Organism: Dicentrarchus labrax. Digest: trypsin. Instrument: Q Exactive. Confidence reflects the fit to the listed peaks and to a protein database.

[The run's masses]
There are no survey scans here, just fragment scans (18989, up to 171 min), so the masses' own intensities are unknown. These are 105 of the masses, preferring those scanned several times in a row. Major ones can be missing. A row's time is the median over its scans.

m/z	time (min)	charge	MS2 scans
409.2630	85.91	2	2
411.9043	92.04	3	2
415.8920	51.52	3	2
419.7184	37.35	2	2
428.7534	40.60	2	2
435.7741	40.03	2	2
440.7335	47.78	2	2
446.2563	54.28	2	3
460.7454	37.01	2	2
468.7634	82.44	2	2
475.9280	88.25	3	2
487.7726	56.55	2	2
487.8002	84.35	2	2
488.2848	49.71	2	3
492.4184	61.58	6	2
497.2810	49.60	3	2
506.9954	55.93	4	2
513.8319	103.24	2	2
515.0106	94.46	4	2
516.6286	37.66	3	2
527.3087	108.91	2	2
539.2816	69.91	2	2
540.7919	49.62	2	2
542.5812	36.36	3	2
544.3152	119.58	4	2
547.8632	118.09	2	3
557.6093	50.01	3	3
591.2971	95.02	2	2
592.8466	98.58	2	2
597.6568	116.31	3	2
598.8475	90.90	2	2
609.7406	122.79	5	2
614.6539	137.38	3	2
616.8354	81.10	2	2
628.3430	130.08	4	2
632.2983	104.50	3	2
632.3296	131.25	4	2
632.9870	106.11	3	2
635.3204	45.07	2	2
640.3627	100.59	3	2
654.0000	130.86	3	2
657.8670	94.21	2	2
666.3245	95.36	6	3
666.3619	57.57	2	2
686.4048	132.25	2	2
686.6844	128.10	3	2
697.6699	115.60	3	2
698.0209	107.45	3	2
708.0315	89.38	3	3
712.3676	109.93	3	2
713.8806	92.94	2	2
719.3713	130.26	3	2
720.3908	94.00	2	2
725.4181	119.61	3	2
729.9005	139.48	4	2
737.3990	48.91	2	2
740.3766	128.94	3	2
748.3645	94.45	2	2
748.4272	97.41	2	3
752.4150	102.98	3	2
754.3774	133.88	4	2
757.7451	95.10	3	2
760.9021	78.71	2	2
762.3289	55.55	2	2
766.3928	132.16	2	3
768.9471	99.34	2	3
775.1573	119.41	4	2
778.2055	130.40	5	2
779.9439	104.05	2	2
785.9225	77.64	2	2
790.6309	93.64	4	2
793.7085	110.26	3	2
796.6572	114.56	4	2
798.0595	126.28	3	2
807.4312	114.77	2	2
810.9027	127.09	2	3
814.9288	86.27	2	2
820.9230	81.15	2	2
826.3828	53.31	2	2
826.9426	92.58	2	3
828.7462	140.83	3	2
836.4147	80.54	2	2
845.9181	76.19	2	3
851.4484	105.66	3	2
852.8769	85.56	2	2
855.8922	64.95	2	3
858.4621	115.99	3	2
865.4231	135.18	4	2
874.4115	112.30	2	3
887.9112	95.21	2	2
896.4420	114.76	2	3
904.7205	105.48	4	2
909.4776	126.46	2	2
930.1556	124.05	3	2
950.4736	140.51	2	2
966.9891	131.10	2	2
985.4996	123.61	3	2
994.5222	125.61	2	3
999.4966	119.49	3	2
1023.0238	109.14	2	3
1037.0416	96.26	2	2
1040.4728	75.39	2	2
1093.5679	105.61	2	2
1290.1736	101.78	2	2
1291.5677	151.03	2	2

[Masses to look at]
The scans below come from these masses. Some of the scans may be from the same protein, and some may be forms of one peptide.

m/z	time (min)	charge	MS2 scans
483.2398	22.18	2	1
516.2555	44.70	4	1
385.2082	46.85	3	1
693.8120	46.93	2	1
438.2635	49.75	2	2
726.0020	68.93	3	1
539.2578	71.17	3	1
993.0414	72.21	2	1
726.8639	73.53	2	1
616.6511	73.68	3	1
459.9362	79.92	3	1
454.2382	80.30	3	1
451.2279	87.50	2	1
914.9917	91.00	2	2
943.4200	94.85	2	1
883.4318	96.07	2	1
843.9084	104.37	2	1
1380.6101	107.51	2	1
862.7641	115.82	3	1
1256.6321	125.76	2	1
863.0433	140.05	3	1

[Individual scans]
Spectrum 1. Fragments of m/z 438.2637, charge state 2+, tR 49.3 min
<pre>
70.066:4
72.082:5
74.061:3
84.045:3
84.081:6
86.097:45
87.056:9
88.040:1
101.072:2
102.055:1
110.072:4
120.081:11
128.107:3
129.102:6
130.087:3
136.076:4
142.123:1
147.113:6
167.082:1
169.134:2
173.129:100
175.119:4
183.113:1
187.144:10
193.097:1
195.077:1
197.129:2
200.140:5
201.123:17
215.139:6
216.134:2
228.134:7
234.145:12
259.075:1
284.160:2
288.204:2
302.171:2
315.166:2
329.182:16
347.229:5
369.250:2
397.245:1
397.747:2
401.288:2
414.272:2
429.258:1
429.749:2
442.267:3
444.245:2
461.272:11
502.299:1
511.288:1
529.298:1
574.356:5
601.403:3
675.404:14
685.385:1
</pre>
Fragment assignments:
74.061 → Imm-T
84.081 → Imm-K-NH3
86.097 → Imm-L/I
87.056 → Imm-N
129.102 → y1-H2O
130.087 → y1-NH3
147.113 → y1
173.129 → a2
183.113 → b2-H2O
187.144 → int(LT-CO)
197.129 → int(LT-H2O)
200.140 → int(IN-CO)
201.123 → b2
215.139 → int(LT)
216.134 → y2-H2O
228.134 → int(IN)
234.145 → y2
284.160 → b3-H2O
302.171 → b3
315.166 → int(NIS)
329.182 → int(TIN)
347.229 → y3
397.245 → b4-H2O
429.258 → p-H2O²⁺
429.749 → p-NH3²⁺
442.267 → int(LTIN)
444.245 → y4-NH3
461.272 → y4
511.288 → b5-H2O
529.298 → b5
574.356 → y5
675.404 → y6
What it could be:
1. SLTINISK, probability 95%

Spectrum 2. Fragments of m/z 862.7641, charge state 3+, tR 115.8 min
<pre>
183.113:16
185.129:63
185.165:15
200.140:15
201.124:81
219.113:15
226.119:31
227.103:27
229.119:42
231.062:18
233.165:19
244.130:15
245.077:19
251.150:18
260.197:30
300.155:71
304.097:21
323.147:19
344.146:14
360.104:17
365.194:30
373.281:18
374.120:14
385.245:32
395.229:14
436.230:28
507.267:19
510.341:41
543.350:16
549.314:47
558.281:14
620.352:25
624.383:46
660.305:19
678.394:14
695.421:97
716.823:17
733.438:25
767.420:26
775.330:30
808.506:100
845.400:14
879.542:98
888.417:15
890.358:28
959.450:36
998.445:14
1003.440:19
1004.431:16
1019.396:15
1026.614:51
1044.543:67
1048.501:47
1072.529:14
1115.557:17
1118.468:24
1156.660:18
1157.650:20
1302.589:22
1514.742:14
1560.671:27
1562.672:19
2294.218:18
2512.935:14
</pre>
Fragment assignments:
185.129 → b2
201.124 → int(DI-CO)
219.113 → int(FA)
229.119 → int(DI)
231.062 → int(DD)
244.130 → int(DK)
245.077 → int(DE)
251.150 → int(HL)
260.197 → y2
300.155 → b3
304.097 → int(DGM)
323.147 → int(ANH)
344.146 → int(DID)
360.104 → int(DDE)
365.194 → int(NHL)
373.281 → y3
374.120 → int(DEE)
395.229 → b4-H2O
436.230 → int(LANH)
510.341 → y4
624.383 → y5
678.394 → y6-NH3
695.421 → y6
808.506 → y7
879.542 → y8
959.450 → b9
1026.614 → y9
1044.543 → a10
1072.529 → b10
1302.589 → b12
1514.742 → y13
1560.671 → b14
What it could be:
1. LADIDKDGMLDDEEFALANHLIK, probability 99%

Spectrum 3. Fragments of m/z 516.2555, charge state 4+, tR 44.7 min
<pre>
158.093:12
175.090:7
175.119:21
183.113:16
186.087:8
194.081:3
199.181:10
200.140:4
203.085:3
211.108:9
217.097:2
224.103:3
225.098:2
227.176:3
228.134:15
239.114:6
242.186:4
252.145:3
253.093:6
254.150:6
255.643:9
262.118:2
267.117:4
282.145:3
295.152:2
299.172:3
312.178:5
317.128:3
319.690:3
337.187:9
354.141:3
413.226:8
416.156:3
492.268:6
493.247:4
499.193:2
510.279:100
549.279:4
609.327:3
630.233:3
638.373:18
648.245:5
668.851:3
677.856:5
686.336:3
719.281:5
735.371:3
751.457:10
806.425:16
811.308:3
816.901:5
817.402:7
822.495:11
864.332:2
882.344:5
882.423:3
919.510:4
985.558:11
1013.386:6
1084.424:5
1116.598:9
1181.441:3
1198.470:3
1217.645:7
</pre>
Fragment assignments:
158.093 → y1-NH3
175.090 → int(AM-CO)
175.119 → y1
186.087 → int(NA)
200.140 → a2
203.085 → int(AM)
211.108 → b2-NH3
225.098 → int(DH-CO)
228.134 → b2
239.114 → int(HT)
242.186 → int(LK)
253.093 → int(DH)
255.643 → y4²⁺
282.145 → b3-NH3
295.152 → y2-NH3
299.172 → b3
312.178 → y2
317.128 → int(NAM)
319.690 → y5²⁺
354.141 → int(DHT)
413.226 → y3
416.156 → int(YDH)
492.268 → y4-H2O
493.247 → y4-NH3
510.279 → y4
609.327 → y10²⁺
638.373 → y5
668.851 → y11-H2O²⁺
677.856 → y11²⁺
735.371 → y12²⁺
751.457 → y6
816.901 → y13²⁺
817.402 → y13²⁺ isotope
822.495 → y7
882.423 → y14²⁺
985.558 → y8
1116.598 → y9
1217.645 → y10
What it could be:
1. LNAMYDHTMYALKPTHR, probability 99%

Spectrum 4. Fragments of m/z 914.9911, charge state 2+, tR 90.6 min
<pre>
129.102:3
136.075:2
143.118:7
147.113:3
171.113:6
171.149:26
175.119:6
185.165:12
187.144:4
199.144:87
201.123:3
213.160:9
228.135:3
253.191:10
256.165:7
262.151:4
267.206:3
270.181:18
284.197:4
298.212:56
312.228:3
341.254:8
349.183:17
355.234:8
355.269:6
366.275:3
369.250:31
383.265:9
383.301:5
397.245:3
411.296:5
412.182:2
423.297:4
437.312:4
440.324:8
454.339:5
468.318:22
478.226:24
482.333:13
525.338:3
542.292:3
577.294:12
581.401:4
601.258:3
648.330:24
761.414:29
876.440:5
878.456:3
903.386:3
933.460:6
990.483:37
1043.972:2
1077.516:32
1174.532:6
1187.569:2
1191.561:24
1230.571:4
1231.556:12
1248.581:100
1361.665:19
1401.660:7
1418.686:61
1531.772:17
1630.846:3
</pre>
Fragment assignments:
143.118 → int(IG-CO)
171.113 → int(IG)
171.149 → a2
175.119 → y1
185.165 → int(VI-CO)
199.144 → b2
213.160 → int(VI)
228.135 → int(GIG)
262.151 → y2
270.181 → int(VIG)
284.197 → int(IGI)
298.212 → b3
312.228 → int(VVI)
349.183 → y3
369.250 → int(VVIG)
383.265 → int(VIGI)
383.301 → a4
411.296 → b4
440.324 → a5
468.318 → b5
478.226 → y4
577.294 → y5
581.401 → b6
648.330 → y6
761.414 → y7
876.440 → y8
933.460 → y9
990.483 → y10
1077.516 → y11
1174.532 → y12-NH3
1191.561 → y12
1230.571 → y13-H2O
1231.556 → y13-NH3
1248.581 → y13
1361.665 → y14
1401.660 → y15-NH3
1418.686 → y15
1531.772 → y16
1630.846 → y17
What it could be:
1. VVVIGIGNSGGDIAVESSR, probability 99%

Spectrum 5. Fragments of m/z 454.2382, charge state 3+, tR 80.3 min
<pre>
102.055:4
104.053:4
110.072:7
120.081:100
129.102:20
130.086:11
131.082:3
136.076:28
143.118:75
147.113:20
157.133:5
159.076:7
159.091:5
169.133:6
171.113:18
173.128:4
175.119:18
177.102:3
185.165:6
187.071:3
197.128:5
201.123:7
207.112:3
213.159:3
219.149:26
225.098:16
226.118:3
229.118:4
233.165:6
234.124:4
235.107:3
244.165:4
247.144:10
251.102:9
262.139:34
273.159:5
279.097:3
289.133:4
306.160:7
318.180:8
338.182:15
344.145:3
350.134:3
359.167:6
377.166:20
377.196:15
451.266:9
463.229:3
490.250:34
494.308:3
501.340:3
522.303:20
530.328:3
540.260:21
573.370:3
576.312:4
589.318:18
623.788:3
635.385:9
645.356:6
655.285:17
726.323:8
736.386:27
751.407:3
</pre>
Fragment assignments:
104.053 → Imm-M
110.072 → Imm-H
136.076 → Imm-Y
175.119 → y1
225.098 → b2
289.133 → y2-NH3
306.160 → y2
338.182 → b3
350.134 → int(ADY)
377.196 → y3
451.266 → b4
494.308 → a5
522.303 → b5
540.260 → y4
635.385 → b6
655.285 → y5
726.323 → y6
What it could be:
1. SHILALADYAMR, probability 99%

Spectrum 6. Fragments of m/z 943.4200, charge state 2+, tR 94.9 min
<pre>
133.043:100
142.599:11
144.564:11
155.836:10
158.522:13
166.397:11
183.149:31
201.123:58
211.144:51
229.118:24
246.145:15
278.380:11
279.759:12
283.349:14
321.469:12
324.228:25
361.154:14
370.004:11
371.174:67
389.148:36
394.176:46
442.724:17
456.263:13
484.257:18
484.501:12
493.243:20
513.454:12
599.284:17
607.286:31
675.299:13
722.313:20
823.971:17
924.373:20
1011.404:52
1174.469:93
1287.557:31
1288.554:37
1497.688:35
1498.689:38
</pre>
Fragment assignments:
133.043 → Imm-C(cam)
183.149 → int(PL-CO)
201.123 → a2
211.144 → int(PL)
229.118 → b2
324.228 → int(PLL)
361.154 → a3
371.174 → int(IC[+57.0215]P)
389.148 → b3
394.176 → y3
484.257 → int(IC[+57.0215]PL)
493.243 → y4
599.284 → b5
607.286 → y5
722.313 → y6
924.373 → y8
1011.404 → y9
1174.469 → y10
1287.557 → y11
1288.554 → y11 isotope
1497.688 → y13
1498.689 → y13 isotope
What it could be:
1. DIC[+57.0215]PLLYSSDDNVC[+57.0215]SK, probability 99%

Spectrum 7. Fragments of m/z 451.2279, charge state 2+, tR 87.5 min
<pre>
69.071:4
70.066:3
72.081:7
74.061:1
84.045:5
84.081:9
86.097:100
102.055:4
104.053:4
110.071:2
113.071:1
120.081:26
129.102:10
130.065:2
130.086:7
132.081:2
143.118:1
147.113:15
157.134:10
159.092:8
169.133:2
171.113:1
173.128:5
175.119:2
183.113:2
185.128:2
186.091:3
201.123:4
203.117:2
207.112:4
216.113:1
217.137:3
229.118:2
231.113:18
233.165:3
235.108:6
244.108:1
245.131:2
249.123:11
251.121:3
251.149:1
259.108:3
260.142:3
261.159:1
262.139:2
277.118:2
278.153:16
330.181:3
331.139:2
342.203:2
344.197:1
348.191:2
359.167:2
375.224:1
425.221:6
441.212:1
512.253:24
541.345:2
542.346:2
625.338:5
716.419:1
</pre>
Fragment assignments:
84.045 → Imm-E-H2O
84.081 → Imm-K-NH3
86.097 → Imm-L/I
102.055 → a1
104.053 → Imm-M
120.081 → Imm-F
129.102 → y1-H2O
130.086 → y1-NH3
147.113 → y1
173.128 → int(IS-CO)
183.113 → int(IS-H2O)
201.123 → int(IS)
207.112 → int(SF-CO)
233.165 → int(FI-CO)
235.108 → int(SF)
249.123 → a2
259.108 → b2-H2O
260.142 → y2-H2O
261.159 → int(FI)
277.118 → b2
278.153 → y2
330.181 → int(FIS-H2O)
348.191 → int(FIS)
425.221 → y3
512.253 → y4
625.338 → y5
What it could be:
1. EFISFMK, probability 98%

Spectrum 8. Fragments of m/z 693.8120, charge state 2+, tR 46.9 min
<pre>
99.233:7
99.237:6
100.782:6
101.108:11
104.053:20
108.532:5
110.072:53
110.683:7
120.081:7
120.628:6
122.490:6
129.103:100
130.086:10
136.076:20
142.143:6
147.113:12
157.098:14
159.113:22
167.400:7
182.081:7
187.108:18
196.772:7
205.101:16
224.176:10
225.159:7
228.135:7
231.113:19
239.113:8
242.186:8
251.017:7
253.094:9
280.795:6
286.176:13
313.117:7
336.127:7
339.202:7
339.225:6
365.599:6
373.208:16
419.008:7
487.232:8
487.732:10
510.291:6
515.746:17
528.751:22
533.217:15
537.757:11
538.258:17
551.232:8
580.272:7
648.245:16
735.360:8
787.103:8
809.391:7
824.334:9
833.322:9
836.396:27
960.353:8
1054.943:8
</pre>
Fragment assignments:
101.108 → a1
104.053 → Imm-M
110.072 → Imm-H
136.076 → Imm-Y
182.081 → y1
224.176 → b2-H2O
225.159 → b2-NH3
242.186 → b2
313.117 → y2
339.202 → b3-NH3
487.232 → b8²⁺
487.732 → b8²⁺ isotope
528.751 → b9-H2O²⁺
533.217 → y4-H2O
537.757 → b9²⁺
551.232 → y4
648.245 → y5-H2O
836.396 → b7
960.353 → y7
What it could be:
1. KLNAMYDHTMY, probability 99%

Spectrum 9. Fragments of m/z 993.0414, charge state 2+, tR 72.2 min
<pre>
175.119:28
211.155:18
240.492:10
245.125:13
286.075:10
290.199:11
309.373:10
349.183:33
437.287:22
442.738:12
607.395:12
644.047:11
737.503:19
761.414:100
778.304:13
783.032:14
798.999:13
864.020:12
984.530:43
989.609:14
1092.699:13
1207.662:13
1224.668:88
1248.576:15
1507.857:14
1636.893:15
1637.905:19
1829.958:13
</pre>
Compared with scan 4, this peptide measures about 156.10 Da heavier. Shared peaks include scan 4's y1, y3, y7 and y13. Shifted by that mass: that scan's b6 to 737.503 (b7 here).
Fragment assignments:
175.119 → y1
245.125 → y2-NH3
349.183 → y3
437.287 → b4-NH3
607.395 → b6-NH3
737.503 → b7
761.414 → y7
984.530 → p-NH3²⁺
1224.668 → b13
1248.576 → y13
1507.857 → b16
1636.893 → b17
1637.905 → b17 isotope
What it could be:
1. RVVVIGIGNSGGDIAVESSR, probability 90%

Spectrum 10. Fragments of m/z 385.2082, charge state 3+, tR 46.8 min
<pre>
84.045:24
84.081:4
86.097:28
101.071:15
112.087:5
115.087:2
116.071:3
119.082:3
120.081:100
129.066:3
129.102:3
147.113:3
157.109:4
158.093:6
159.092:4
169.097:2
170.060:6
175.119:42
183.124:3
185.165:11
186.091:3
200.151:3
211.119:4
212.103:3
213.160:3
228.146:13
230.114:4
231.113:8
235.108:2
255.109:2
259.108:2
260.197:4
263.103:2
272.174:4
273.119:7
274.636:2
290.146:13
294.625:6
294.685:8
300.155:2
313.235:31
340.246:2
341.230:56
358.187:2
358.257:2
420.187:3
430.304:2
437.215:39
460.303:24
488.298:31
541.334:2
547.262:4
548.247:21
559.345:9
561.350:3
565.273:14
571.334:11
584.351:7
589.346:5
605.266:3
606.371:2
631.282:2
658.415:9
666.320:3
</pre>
Fragment assignments:
84.045 → Imm-Q-NH3
86.097 → Imm-L/I
101.071 → Imm-Q
112.087 → Imm-R-NH3
120.081 → Imm-F
157.109 → y1-H2O
158.093 → y1-NH3
175.119 → y1
200.151 → a2
211.119 → b2-NH3
212.103 → int(TQ-H2O)
228.146 → b2
230.114 → int(TQ)
235.108 → int(FD-CO)
263.103 → int(FD)
273.119 → y2-NH3
290.146 → y2
313.235 → a3
341.230 → b3
420.187 → y3-NH3
437.215 → y3
460.303 → a4
488.298 → b4
547.262 → y4-H2O
548.247 → y4-NH3
561.350 → a5
565.273 → y4
571.334 → b5-H2O
589.346 → b5
666.320 → y5
What it could be:
1. RAIFTQFDR, probability 99%

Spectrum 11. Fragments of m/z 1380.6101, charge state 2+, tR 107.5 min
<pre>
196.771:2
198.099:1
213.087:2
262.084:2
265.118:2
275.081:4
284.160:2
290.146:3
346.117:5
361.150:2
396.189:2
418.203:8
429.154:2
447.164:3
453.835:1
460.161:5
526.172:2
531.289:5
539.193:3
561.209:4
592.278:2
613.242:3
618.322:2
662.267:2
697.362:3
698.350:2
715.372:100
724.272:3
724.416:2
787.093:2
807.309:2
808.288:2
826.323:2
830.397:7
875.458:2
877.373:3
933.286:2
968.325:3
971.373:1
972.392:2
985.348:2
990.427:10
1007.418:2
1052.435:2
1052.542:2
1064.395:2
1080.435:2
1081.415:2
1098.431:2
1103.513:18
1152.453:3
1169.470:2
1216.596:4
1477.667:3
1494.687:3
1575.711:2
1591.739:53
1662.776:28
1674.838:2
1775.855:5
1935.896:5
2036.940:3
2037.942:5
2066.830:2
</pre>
Fragment assignments:
213.087 → int(PD)
262.084 → int(TC[+57.0215])
265.118 → b2
275.081 → int(NC[+57.0215])
290.146 → y2
346.117 → int(C[+57.0215]GQ)
361.150 → b3-H2O
418.203 → y3
447.164 → int(C[+57.0215]GQT)
460.161 → int(NC[+57.0215]GQ)
531.289 → y4
539.193 → b4
618.322 → y5
697.362 → y6-H2O
698.350 → y6-NH3
715.372 → y6
724.272 → b6
807.309 → b7-H2O
808.288 → b7-NH3
830.397 → y7
968.325 → b8-NH3
985.348 → b8
990.427 → y8
1081.415 → b9-NH3
1098.431 → b9
1103.513 → y9
1152.453 → b10-NH3
1169.470 → b10
1216.596 → y10
1477.667 → y12-NH3
1494.687 → y12
1591.739 → y13
1662.776 → y14
1775.855 → y15
1935.896 → y16
2036.940 → y17
2037.942 → y17 isotope
What it could be:
1. YTNC[+57.0215]GQTC[+57.0215]IAPDYILC[+57.0215]DPSIQDR, probability 99%

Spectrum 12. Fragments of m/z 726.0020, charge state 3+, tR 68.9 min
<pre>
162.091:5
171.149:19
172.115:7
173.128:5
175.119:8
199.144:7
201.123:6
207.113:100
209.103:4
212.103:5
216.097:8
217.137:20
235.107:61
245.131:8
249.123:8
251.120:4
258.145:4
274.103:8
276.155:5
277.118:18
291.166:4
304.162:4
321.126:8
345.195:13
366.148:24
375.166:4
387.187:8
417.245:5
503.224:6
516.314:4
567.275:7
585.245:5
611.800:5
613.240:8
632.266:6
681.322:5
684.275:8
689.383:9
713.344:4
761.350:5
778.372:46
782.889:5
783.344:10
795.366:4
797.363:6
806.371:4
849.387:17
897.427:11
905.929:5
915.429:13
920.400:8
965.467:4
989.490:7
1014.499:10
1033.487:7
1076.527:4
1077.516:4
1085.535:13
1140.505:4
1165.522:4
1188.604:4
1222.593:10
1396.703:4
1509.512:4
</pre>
Fragment assignments:
173.128 → int(IS-CO)
201.123 → int(IS)
207.113 → a2
209.103 → int(AH)
212.103 → int(PN)
217.137 → int(MI-CO)
235.107 → b2
245.131 → int(MI)
258.145 → y2-H2O
274.103 → int(SAD)
276.155 → y2
366.148 → b3
375.166 → int(PNY)
387.187 → y3-NH3
503.224 → int(PNYQ)
567.275 → y4
611.800 → y10²⁺
632.266 → int(PNYQE)
681.322 → y5
761.350 → y6-NH3
778.372 → y6
797.363 → y14-NH3²⁺
849.387 → y15²⁺
897.427 → y7-H2O
905.929 → y16²⁺
915.429 → y7
1014.499 → y8
1085.535 → y9
1222.593 → y10
What it could be:
1. SFMISADMAHAVHPNYQEK, probability 99%

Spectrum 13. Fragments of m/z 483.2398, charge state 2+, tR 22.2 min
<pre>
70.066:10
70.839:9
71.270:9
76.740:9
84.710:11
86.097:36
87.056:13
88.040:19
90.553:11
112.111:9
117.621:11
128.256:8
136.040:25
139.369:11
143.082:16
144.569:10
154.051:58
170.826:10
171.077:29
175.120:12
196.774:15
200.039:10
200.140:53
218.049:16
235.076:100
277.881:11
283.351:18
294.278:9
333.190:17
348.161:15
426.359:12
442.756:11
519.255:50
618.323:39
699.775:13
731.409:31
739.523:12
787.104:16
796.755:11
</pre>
Fragment assignments:
86.097 → Imm-L/I
171.077 → b2-CH4SO
175.120 → y1
235.076 → b2
333.190 → y3
348.161 → b3
519.255 → y5
618.323 → y6
731.409 → y7
What it could be:
1. SM[+15.9949]IVGESAR, probability 99%

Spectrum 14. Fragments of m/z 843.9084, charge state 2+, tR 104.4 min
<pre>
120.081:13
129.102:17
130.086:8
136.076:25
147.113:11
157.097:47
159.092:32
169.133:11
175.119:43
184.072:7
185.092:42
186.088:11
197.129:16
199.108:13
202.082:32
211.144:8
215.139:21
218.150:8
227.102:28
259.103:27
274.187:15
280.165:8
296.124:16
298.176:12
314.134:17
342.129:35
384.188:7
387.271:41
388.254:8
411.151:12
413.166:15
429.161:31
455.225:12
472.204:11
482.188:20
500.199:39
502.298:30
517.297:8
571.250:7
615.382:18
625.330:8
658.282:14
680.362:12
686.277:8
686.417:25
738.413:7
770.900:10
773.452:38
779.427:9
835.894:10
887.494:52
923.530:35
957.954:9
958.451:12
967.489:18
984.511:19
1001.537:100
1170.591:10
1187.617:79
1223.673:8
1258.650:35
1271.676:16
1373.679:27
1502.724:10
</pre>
Fragment assignments:
157.097 → a2
159.092 → Imm-W
175.119 → y1
184.072 → int(NS-H2O)
185.092 → b2
199.108 → int(PE-CO)
202.082 → int(NS)
227.102 → int(PE)
274.187 → y2
296.124 → b3-H2O
314.134 → b3
342.129 → int(PED)
387.271 → y3
411.151 → b4-H2O
413.166 → int(PEDA)
429.161 → b4
472.204 → a5
482.188 → b5-H2O
500.199 → b5
502.298 → y4
615.382 → y5
658.282 → a6
686.277 → b6
686.417 → y6
773.452 → y7
887.494 → y8
984.511 → y9-NH3
1001.537 → y9
1170.591 → y10-NH3
1187.617 → y10
1258.650 → y11
1373.679 → y12
1502.724 → y13
What it could be:
1. SPEDAWNNSAIDLVR, probability 99%

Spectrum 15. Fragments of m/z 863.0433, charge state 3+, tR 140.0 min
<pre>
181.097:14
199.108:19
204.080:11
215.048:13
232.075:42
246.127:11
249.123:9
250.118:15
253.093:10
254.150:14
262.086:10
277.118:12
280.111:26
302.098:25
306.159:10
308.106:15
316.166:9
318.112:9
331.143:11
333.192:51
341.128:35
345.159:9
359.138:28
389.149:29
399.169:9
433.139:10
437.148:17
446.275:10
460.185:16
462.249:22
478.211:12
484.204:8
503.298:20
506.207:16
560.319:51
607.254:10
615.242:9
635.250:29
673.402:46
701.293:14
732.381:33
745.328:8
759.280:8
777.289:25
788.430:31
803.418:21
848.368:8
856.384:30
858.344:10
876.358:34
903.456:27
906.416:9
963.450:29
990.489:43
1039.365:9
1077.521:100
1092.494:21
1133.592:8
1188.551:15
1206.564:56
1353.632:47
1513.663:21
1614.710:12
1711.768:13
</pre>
Fragment assignments:
181.097 → int(PT-H2O)
199.108 → int(PT)
204.080 → a2
232.075 → b2
249.123 → int(FE-CO)
262.086 → int(TC[+57.0215])
277.118 → int(FE)
280.111 → int(C[+57.0215]F-CO)
302.098 → int(DEG)
308.106 → int(C[+57.0215]F)
316.166 → y2-NH3
318.112 → int(EGM)
333.192 → y2
341.128 → int(PTC[+57.0215]-H2O)
345.159 → b3
359.138 → int(PTC[+57.0215])
389.149 → int(C[+57.0215]LD)
433.139 → int(DEGM)
437.148 → int(C[+57.0215]FE)
446.275 → y3
460.185 → b4
503.298 → y4
506.207 → int(PTC[+57.0215]F)
560.319 → y5
635.250 → int(PTC[+57.0215]FE)
673.402 → y6
759.280 → b7-H2O
777.289 → b7
788.430 → y7
848.368 → a8
856.384 → y15²⁺
858.344 → b8-H2O
876.358 → b8
903.456 → y8
990.489 → y9
1077.521 → y10
1188.551 → y11-H2O
1206.564 → y11
1353.632 → y12
1513.663 → y13
1614.710 → y14
1711.768 → y15
What it could be:
1. AC[+57.0215]LDEGMVPTC[+57.0215]FESSDDLGGLWK, probability 99%

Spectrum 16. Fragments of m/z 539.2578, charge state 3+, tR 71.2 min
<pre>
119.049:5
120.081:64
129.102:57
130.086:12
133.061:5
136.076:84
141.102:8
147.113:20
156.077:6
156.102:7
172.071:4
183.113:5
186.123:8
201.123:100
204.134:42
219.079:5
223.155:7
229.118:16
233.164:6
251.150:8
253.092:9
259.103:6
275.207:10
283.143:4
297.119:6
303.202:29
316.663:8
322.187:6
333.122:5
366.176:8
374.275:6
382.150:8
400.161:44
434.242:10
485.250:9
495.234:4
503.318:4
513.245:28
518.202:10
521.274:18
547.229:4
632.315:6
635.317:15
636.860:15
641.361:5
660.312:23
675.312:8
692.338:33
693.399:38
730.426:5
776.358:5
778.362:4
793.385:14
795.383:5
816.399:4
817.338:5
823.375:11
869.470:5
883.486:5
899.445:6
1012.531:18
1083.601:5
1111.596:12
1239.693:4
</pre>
Fragment assignments:
120.081 → Imm-F
129.102 → y1-H2O
130.086 → y1-NH3
136.076 → Imm-Y
147.113 → y1
172.071 → int(GN)
186.123 → y2-H2O
204.134 → y2
219.079 → int(SM)
223.155 → int(HI-CO)
251.150 → int(HI)
253.092 → int(DH)
259.103 → int(GNS)
303.202 → y3
333.122 → int(NSM)
366.176 → int(DHI)
382.150 → b3-H2O
400.161 → b3
434.242 → y4
485.250 → a4
495.234 → b4-H2O
513.245 → b4
521.274 → y5
632.315 → a5
635.317 → y6
660.312 → b5
675.312 → y7-NH3
692.338 → y7
776.358 → y8-NH3
793.385 → y8
795.383 → a6
823.375 → b6
What it could be:
1. FDHIFYTGNSMVGK, probability 99%

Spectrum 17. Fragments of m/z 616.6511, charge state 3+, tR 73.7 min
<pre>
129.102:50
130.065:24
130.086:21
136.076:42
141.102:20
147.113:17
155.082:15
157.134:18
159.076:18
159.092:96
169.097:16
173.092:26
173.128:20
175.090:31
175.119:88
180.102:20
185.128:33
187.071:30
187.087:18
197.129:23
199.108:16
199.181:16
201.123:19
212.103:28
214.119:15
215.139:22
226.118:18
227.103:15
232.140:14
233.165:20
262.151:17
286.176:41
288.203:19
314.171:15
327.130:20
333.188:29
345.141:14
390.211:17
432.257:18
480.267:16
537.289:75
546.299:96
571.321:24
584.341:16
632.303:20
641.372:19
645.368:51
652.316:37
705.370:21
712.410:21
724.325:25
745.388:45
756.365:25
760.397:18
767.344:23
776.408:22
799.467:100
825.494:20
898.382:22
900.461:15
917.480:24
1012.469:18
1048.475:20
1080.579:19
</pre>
Fragment assignments:
136.076 → Imm-Y
159.092 → Imm-W
169.097 → b3-NH3²⁺
175.119 → y1
262.151 → y2
333.188 → y3
432.257 → y4
546.299 → y5
632.303 → b5
645.368 → y6
745.388 → b6
900.461 → y9-NH3
917.480 → y9
What it could be:
1. KPQYDIWGNTVNVASR, probability 99%

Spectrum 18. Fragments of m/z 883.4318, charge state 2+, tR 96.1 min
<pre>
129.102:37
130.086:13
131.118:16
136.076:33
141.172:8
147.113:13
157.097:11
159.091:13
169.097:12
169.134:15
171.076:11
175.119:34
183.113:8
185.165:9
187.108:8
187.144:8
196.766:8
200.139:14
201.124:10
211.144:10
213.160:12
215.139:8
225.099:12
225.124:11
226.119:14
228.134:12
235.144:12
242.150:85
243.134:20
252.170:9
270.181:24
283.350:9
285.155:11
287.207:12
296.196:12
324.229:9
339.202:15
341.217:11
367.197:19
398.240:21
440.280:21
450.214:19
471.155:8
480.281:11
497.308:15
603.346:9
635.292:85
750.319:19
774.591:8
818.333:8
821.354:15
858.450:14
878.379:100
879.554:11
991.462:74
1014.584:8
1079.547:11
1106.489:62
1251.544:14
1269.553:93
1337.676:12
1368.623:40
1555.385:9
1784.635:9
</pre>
Fragment assignments:
129.102 → a2
136.076 → Imm-Y
157.097 → b2
175.119 → y1
185.165 → int(VL-CO)
200.139 → int(QV-CO)
213.160 → int(VL)
228.134 → int(QV)
242.150 → int(LQ)
252.170 → b3-H2O
270.181 → b3
341.217 → int(VLQ)
398.240 → b4
450.214 → y4
480.281 → b5-NH3
497.308 → b5
635.292 → y6
750.319 → y7
821.354 → y8
878.379 → y9
991.462 → y10
1106.489 → y11
1251.544 → y12-H2O
1269.553 → y12
1368.623 → y13
What it could be:
1. GVLQVYDLGADGQGMSR, probability 99%

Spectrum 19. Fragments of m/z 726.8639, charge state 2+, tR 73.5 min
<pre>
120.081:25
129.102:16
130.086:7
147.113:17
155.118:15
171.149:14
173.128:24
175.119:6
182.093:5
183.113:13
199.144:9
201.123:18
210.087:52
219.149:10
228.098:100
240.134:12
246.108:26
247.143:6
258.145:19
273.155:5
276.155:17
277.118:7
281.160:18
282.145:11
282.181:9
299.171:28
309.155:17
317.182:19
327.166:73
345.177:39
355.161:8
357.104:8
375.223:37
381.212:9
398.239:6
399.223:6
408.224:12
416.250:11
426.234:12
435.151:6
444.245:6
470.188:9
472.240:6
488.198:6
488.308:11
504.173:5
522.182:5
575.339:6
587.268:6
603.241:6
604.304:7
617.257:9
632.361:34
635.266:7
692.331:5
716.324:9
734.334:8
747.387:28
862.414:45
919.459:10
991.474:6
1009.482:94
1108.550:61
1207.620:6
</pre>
Fragment assignments:
120.081 → Imm-F
129.102 → y1-H2O
130.086 → y1-NH3
147.113 → y1
171.149 → int(VV-CO)
173.128 → int(TV-CO)
183.113 → int(TV-H2O)
199.144 → int(VV)
201.123 → int(TV)
219.149 → int(VF-CO)
228.098 → b3-H2O
246.108 → b3
247.143 → int(VF)
258.145 → y2-H2O
276.155 → y2
317.182 → a4
327.166 → b4-H2O
345.177 → b4
375.223 → y3
416.250 → a5
426.234 → b5-H2O
435.151 → int(FDDG)
444.245 → b5
488.308 → y4
575.339 → y5
632.361 → y6
747.387 → y7
862.414 → y8
991.474 → y9-H2O
1009.482 → y9
1108.550 → y10
1207.620 → y11
What it could be:
1. GSTVVFDDGSIVEK, probability 99%

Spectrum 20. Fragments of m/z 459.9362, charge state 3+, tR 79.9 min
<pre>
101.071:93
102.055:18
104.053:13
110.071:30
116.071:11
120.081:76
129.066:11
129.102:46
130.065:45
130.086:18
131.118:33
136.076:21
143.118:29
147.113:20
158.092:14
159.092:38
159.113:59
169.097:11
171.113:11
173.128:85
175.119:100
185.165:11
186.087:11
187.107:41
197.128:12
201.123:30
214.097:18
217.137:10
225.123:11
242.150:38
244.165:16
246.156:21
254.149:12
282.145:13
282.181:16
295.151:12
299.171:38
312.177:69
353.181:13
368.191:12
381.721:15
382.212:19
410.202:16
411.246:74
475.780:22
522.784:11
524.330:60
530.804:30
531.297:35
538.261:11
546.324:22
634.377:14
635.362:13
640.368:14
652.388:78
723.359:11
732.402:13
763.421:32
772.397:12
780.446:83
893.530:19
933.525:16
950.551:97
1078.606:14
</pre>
Fragment assignments:
101.071 → Imm-Q
110.071 → Imm-H
143.118 → int(GI-CO)
158.092 → y1-NH3
159.113 → a2
169.097 → b2-H2O
171.113 → int(GI)
173.128 → int(SL-CO)
175.119 → y1
186.087 → int(QG)
187.107 → b2
201.123 → int(SL)
242.150 → int(LQ)
282.181 → b3-H2O
295.151 → y2-NH3
299.171 → int(LQG)
312.177 → y2
382.212 → y6-NH3²⁺
411.246 → y3
475.780 → y8²⁺
524.330 → y4
531.297 → y9-NH3²⁺
635.362 → y5-NH3
652.388 → y5
763.421 → y6-NH3
780.446 → y6
893.530 → y7
933.525 → y8-NH3
950.551 → y8
1078.606 → y9
What it could be:
1. VSLQGIQQLVHR, probability 99%

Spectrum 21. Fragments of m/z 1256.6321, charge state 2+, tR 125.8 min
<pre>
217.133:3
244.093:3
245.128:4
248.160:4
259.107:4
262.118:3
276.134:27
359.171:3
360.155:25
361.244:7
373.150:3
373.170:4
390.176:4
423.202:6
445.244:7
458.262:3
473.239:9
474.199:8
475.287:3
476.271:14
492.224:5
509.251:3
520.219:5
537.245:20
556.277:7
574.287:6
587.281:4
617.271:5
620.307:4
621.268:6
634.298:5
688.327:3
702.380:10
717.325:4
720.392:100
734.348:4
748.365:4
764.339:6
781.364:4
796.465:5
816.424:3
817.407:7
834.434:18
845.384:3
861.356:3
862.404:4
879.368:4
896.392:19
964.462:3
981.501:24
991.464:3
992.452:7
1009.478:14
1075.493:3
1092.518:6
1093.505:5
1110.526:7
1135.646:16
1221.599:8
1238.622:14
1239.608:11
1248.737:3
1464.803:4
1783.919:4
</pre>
Fragment assignments:
373.170 → b4
458.262 → y5-NH3
475.287 → y5
796.465 → y8
1135.646 → y11
1248.737 → y12
1464.803 → y14
1783.919 → y17
What it could be:
1. ISGDINEGDFSELPELHALSAGLK, probability 90%

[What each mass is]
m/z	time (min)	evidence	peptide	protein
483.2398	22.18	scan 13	SM[+15.9949]IVGESAR	acox1
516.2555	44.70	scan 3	LNAMYDHTMYALKPTHR	Flavin-containing monooxygenase (A0A8C4DID8)
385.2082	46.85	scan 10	RAIFTQFDR	Flavin-containing monooxygenase (A0A8C4DID8)
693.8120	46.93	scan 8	KLNAMYDHTMY	Flavin-containing monooxygenase (A0A8C4DID8)
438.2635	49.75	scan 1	SLTINISK	Flavin-containing monooxygenase (A0A8C4DID8)
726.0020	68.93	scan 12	SFMISADMAHAVHPNYQEK	dnpep
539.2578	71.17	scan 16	FDHIFYTGNSMVGK	aldh3a2b
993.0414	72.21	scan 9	RVVVIGIGNSGGDIAVESSR	Flavin-containing monooxygenase (A0A8C4DID8)
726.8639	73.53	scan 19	GSTVVFDDGSIVEK	Flavin-containing monooxygenase (A0A8C4DID8)
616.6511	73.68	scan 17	KPQYDIWGNTVNVASR	Adenylate cyclase type 6 (A0A8C4I706)
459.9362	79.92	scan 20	VSLQGIQQLVHR	nup155
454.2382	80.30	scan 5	SHILALADYAMR	Adenylate cyclase type 6 (A0A8C4I706)
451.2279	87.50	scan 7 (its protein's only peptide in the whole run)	EFISFMK	npc1 (rests on one peptide)
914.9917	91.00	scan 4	VVVIGIGNSGGDIAVESSR	Flavin-containing monooxygenase (A0A8C4DID8)
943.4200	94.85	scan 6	DIC[+57.0215]PLLYSSDDNVC[+57.0215]SK	nup155
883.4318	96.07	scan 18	GVLQVYDLGADGQGMSR	nup155
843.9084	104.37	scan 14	SPEDAWNNSAIDLVR	acox1
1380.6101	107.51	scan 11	YTNC[+57.0215]GQTC[+57.0215]IAPDYILC[+57.0215]DPSIQDR	aldh3a2b
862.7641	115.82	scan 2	LADIDKDGMLDDEEFALANHLIK	ehd3
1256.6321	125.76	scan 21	ISGDINEGDFSELPELHALSAGLK	acox1
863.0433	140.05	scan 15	AC[+57.0215]LDEGMVPTC[+57.0215]FESSDDLGGLWK	Flavin-containing monooxygenase (A0A8C4DID8)

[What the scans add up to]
- Scans 1, 3, 4, 8, 9, 10, 15 and 19: 8 peptides of Flavin-containing monooxygenase (LOC127350568, A0A8C4DID8). These scans cover residues 20-42, 57-64, 187-206, 260-277, 309-322 and 487-495 of its 553 residues.
- Scans 5 and 17: 2 peptides of Adenylate cyclase type 6 (LOC127377513, A0A8C4I706). These scans cover residues 1068-1079 and 1115-1130 of its 1183 residues.
- Scans 6, 18 and 20: 3 peptides of Nuclear pore complex protein Nup155 (nup155, A0A8C4EXC7). These scans cover residues 302-318, 759-770 and 844-859 of its 1375 residues.
- Scans 11 and 16: 2 peptides of Aldehyde dehydrogenase (aldh3a2b, A0A8C4D9G3). These scans cover residues 181-194 and 237-259 of its 508 residues.
- Scans 13, 14 and 21: 3 peptides of Acyl-coenzyme A oxidase (acox1, A0A8C4HYT9). These scans cover residues 285-293, 357-380 and 513-527 of its 663 residues.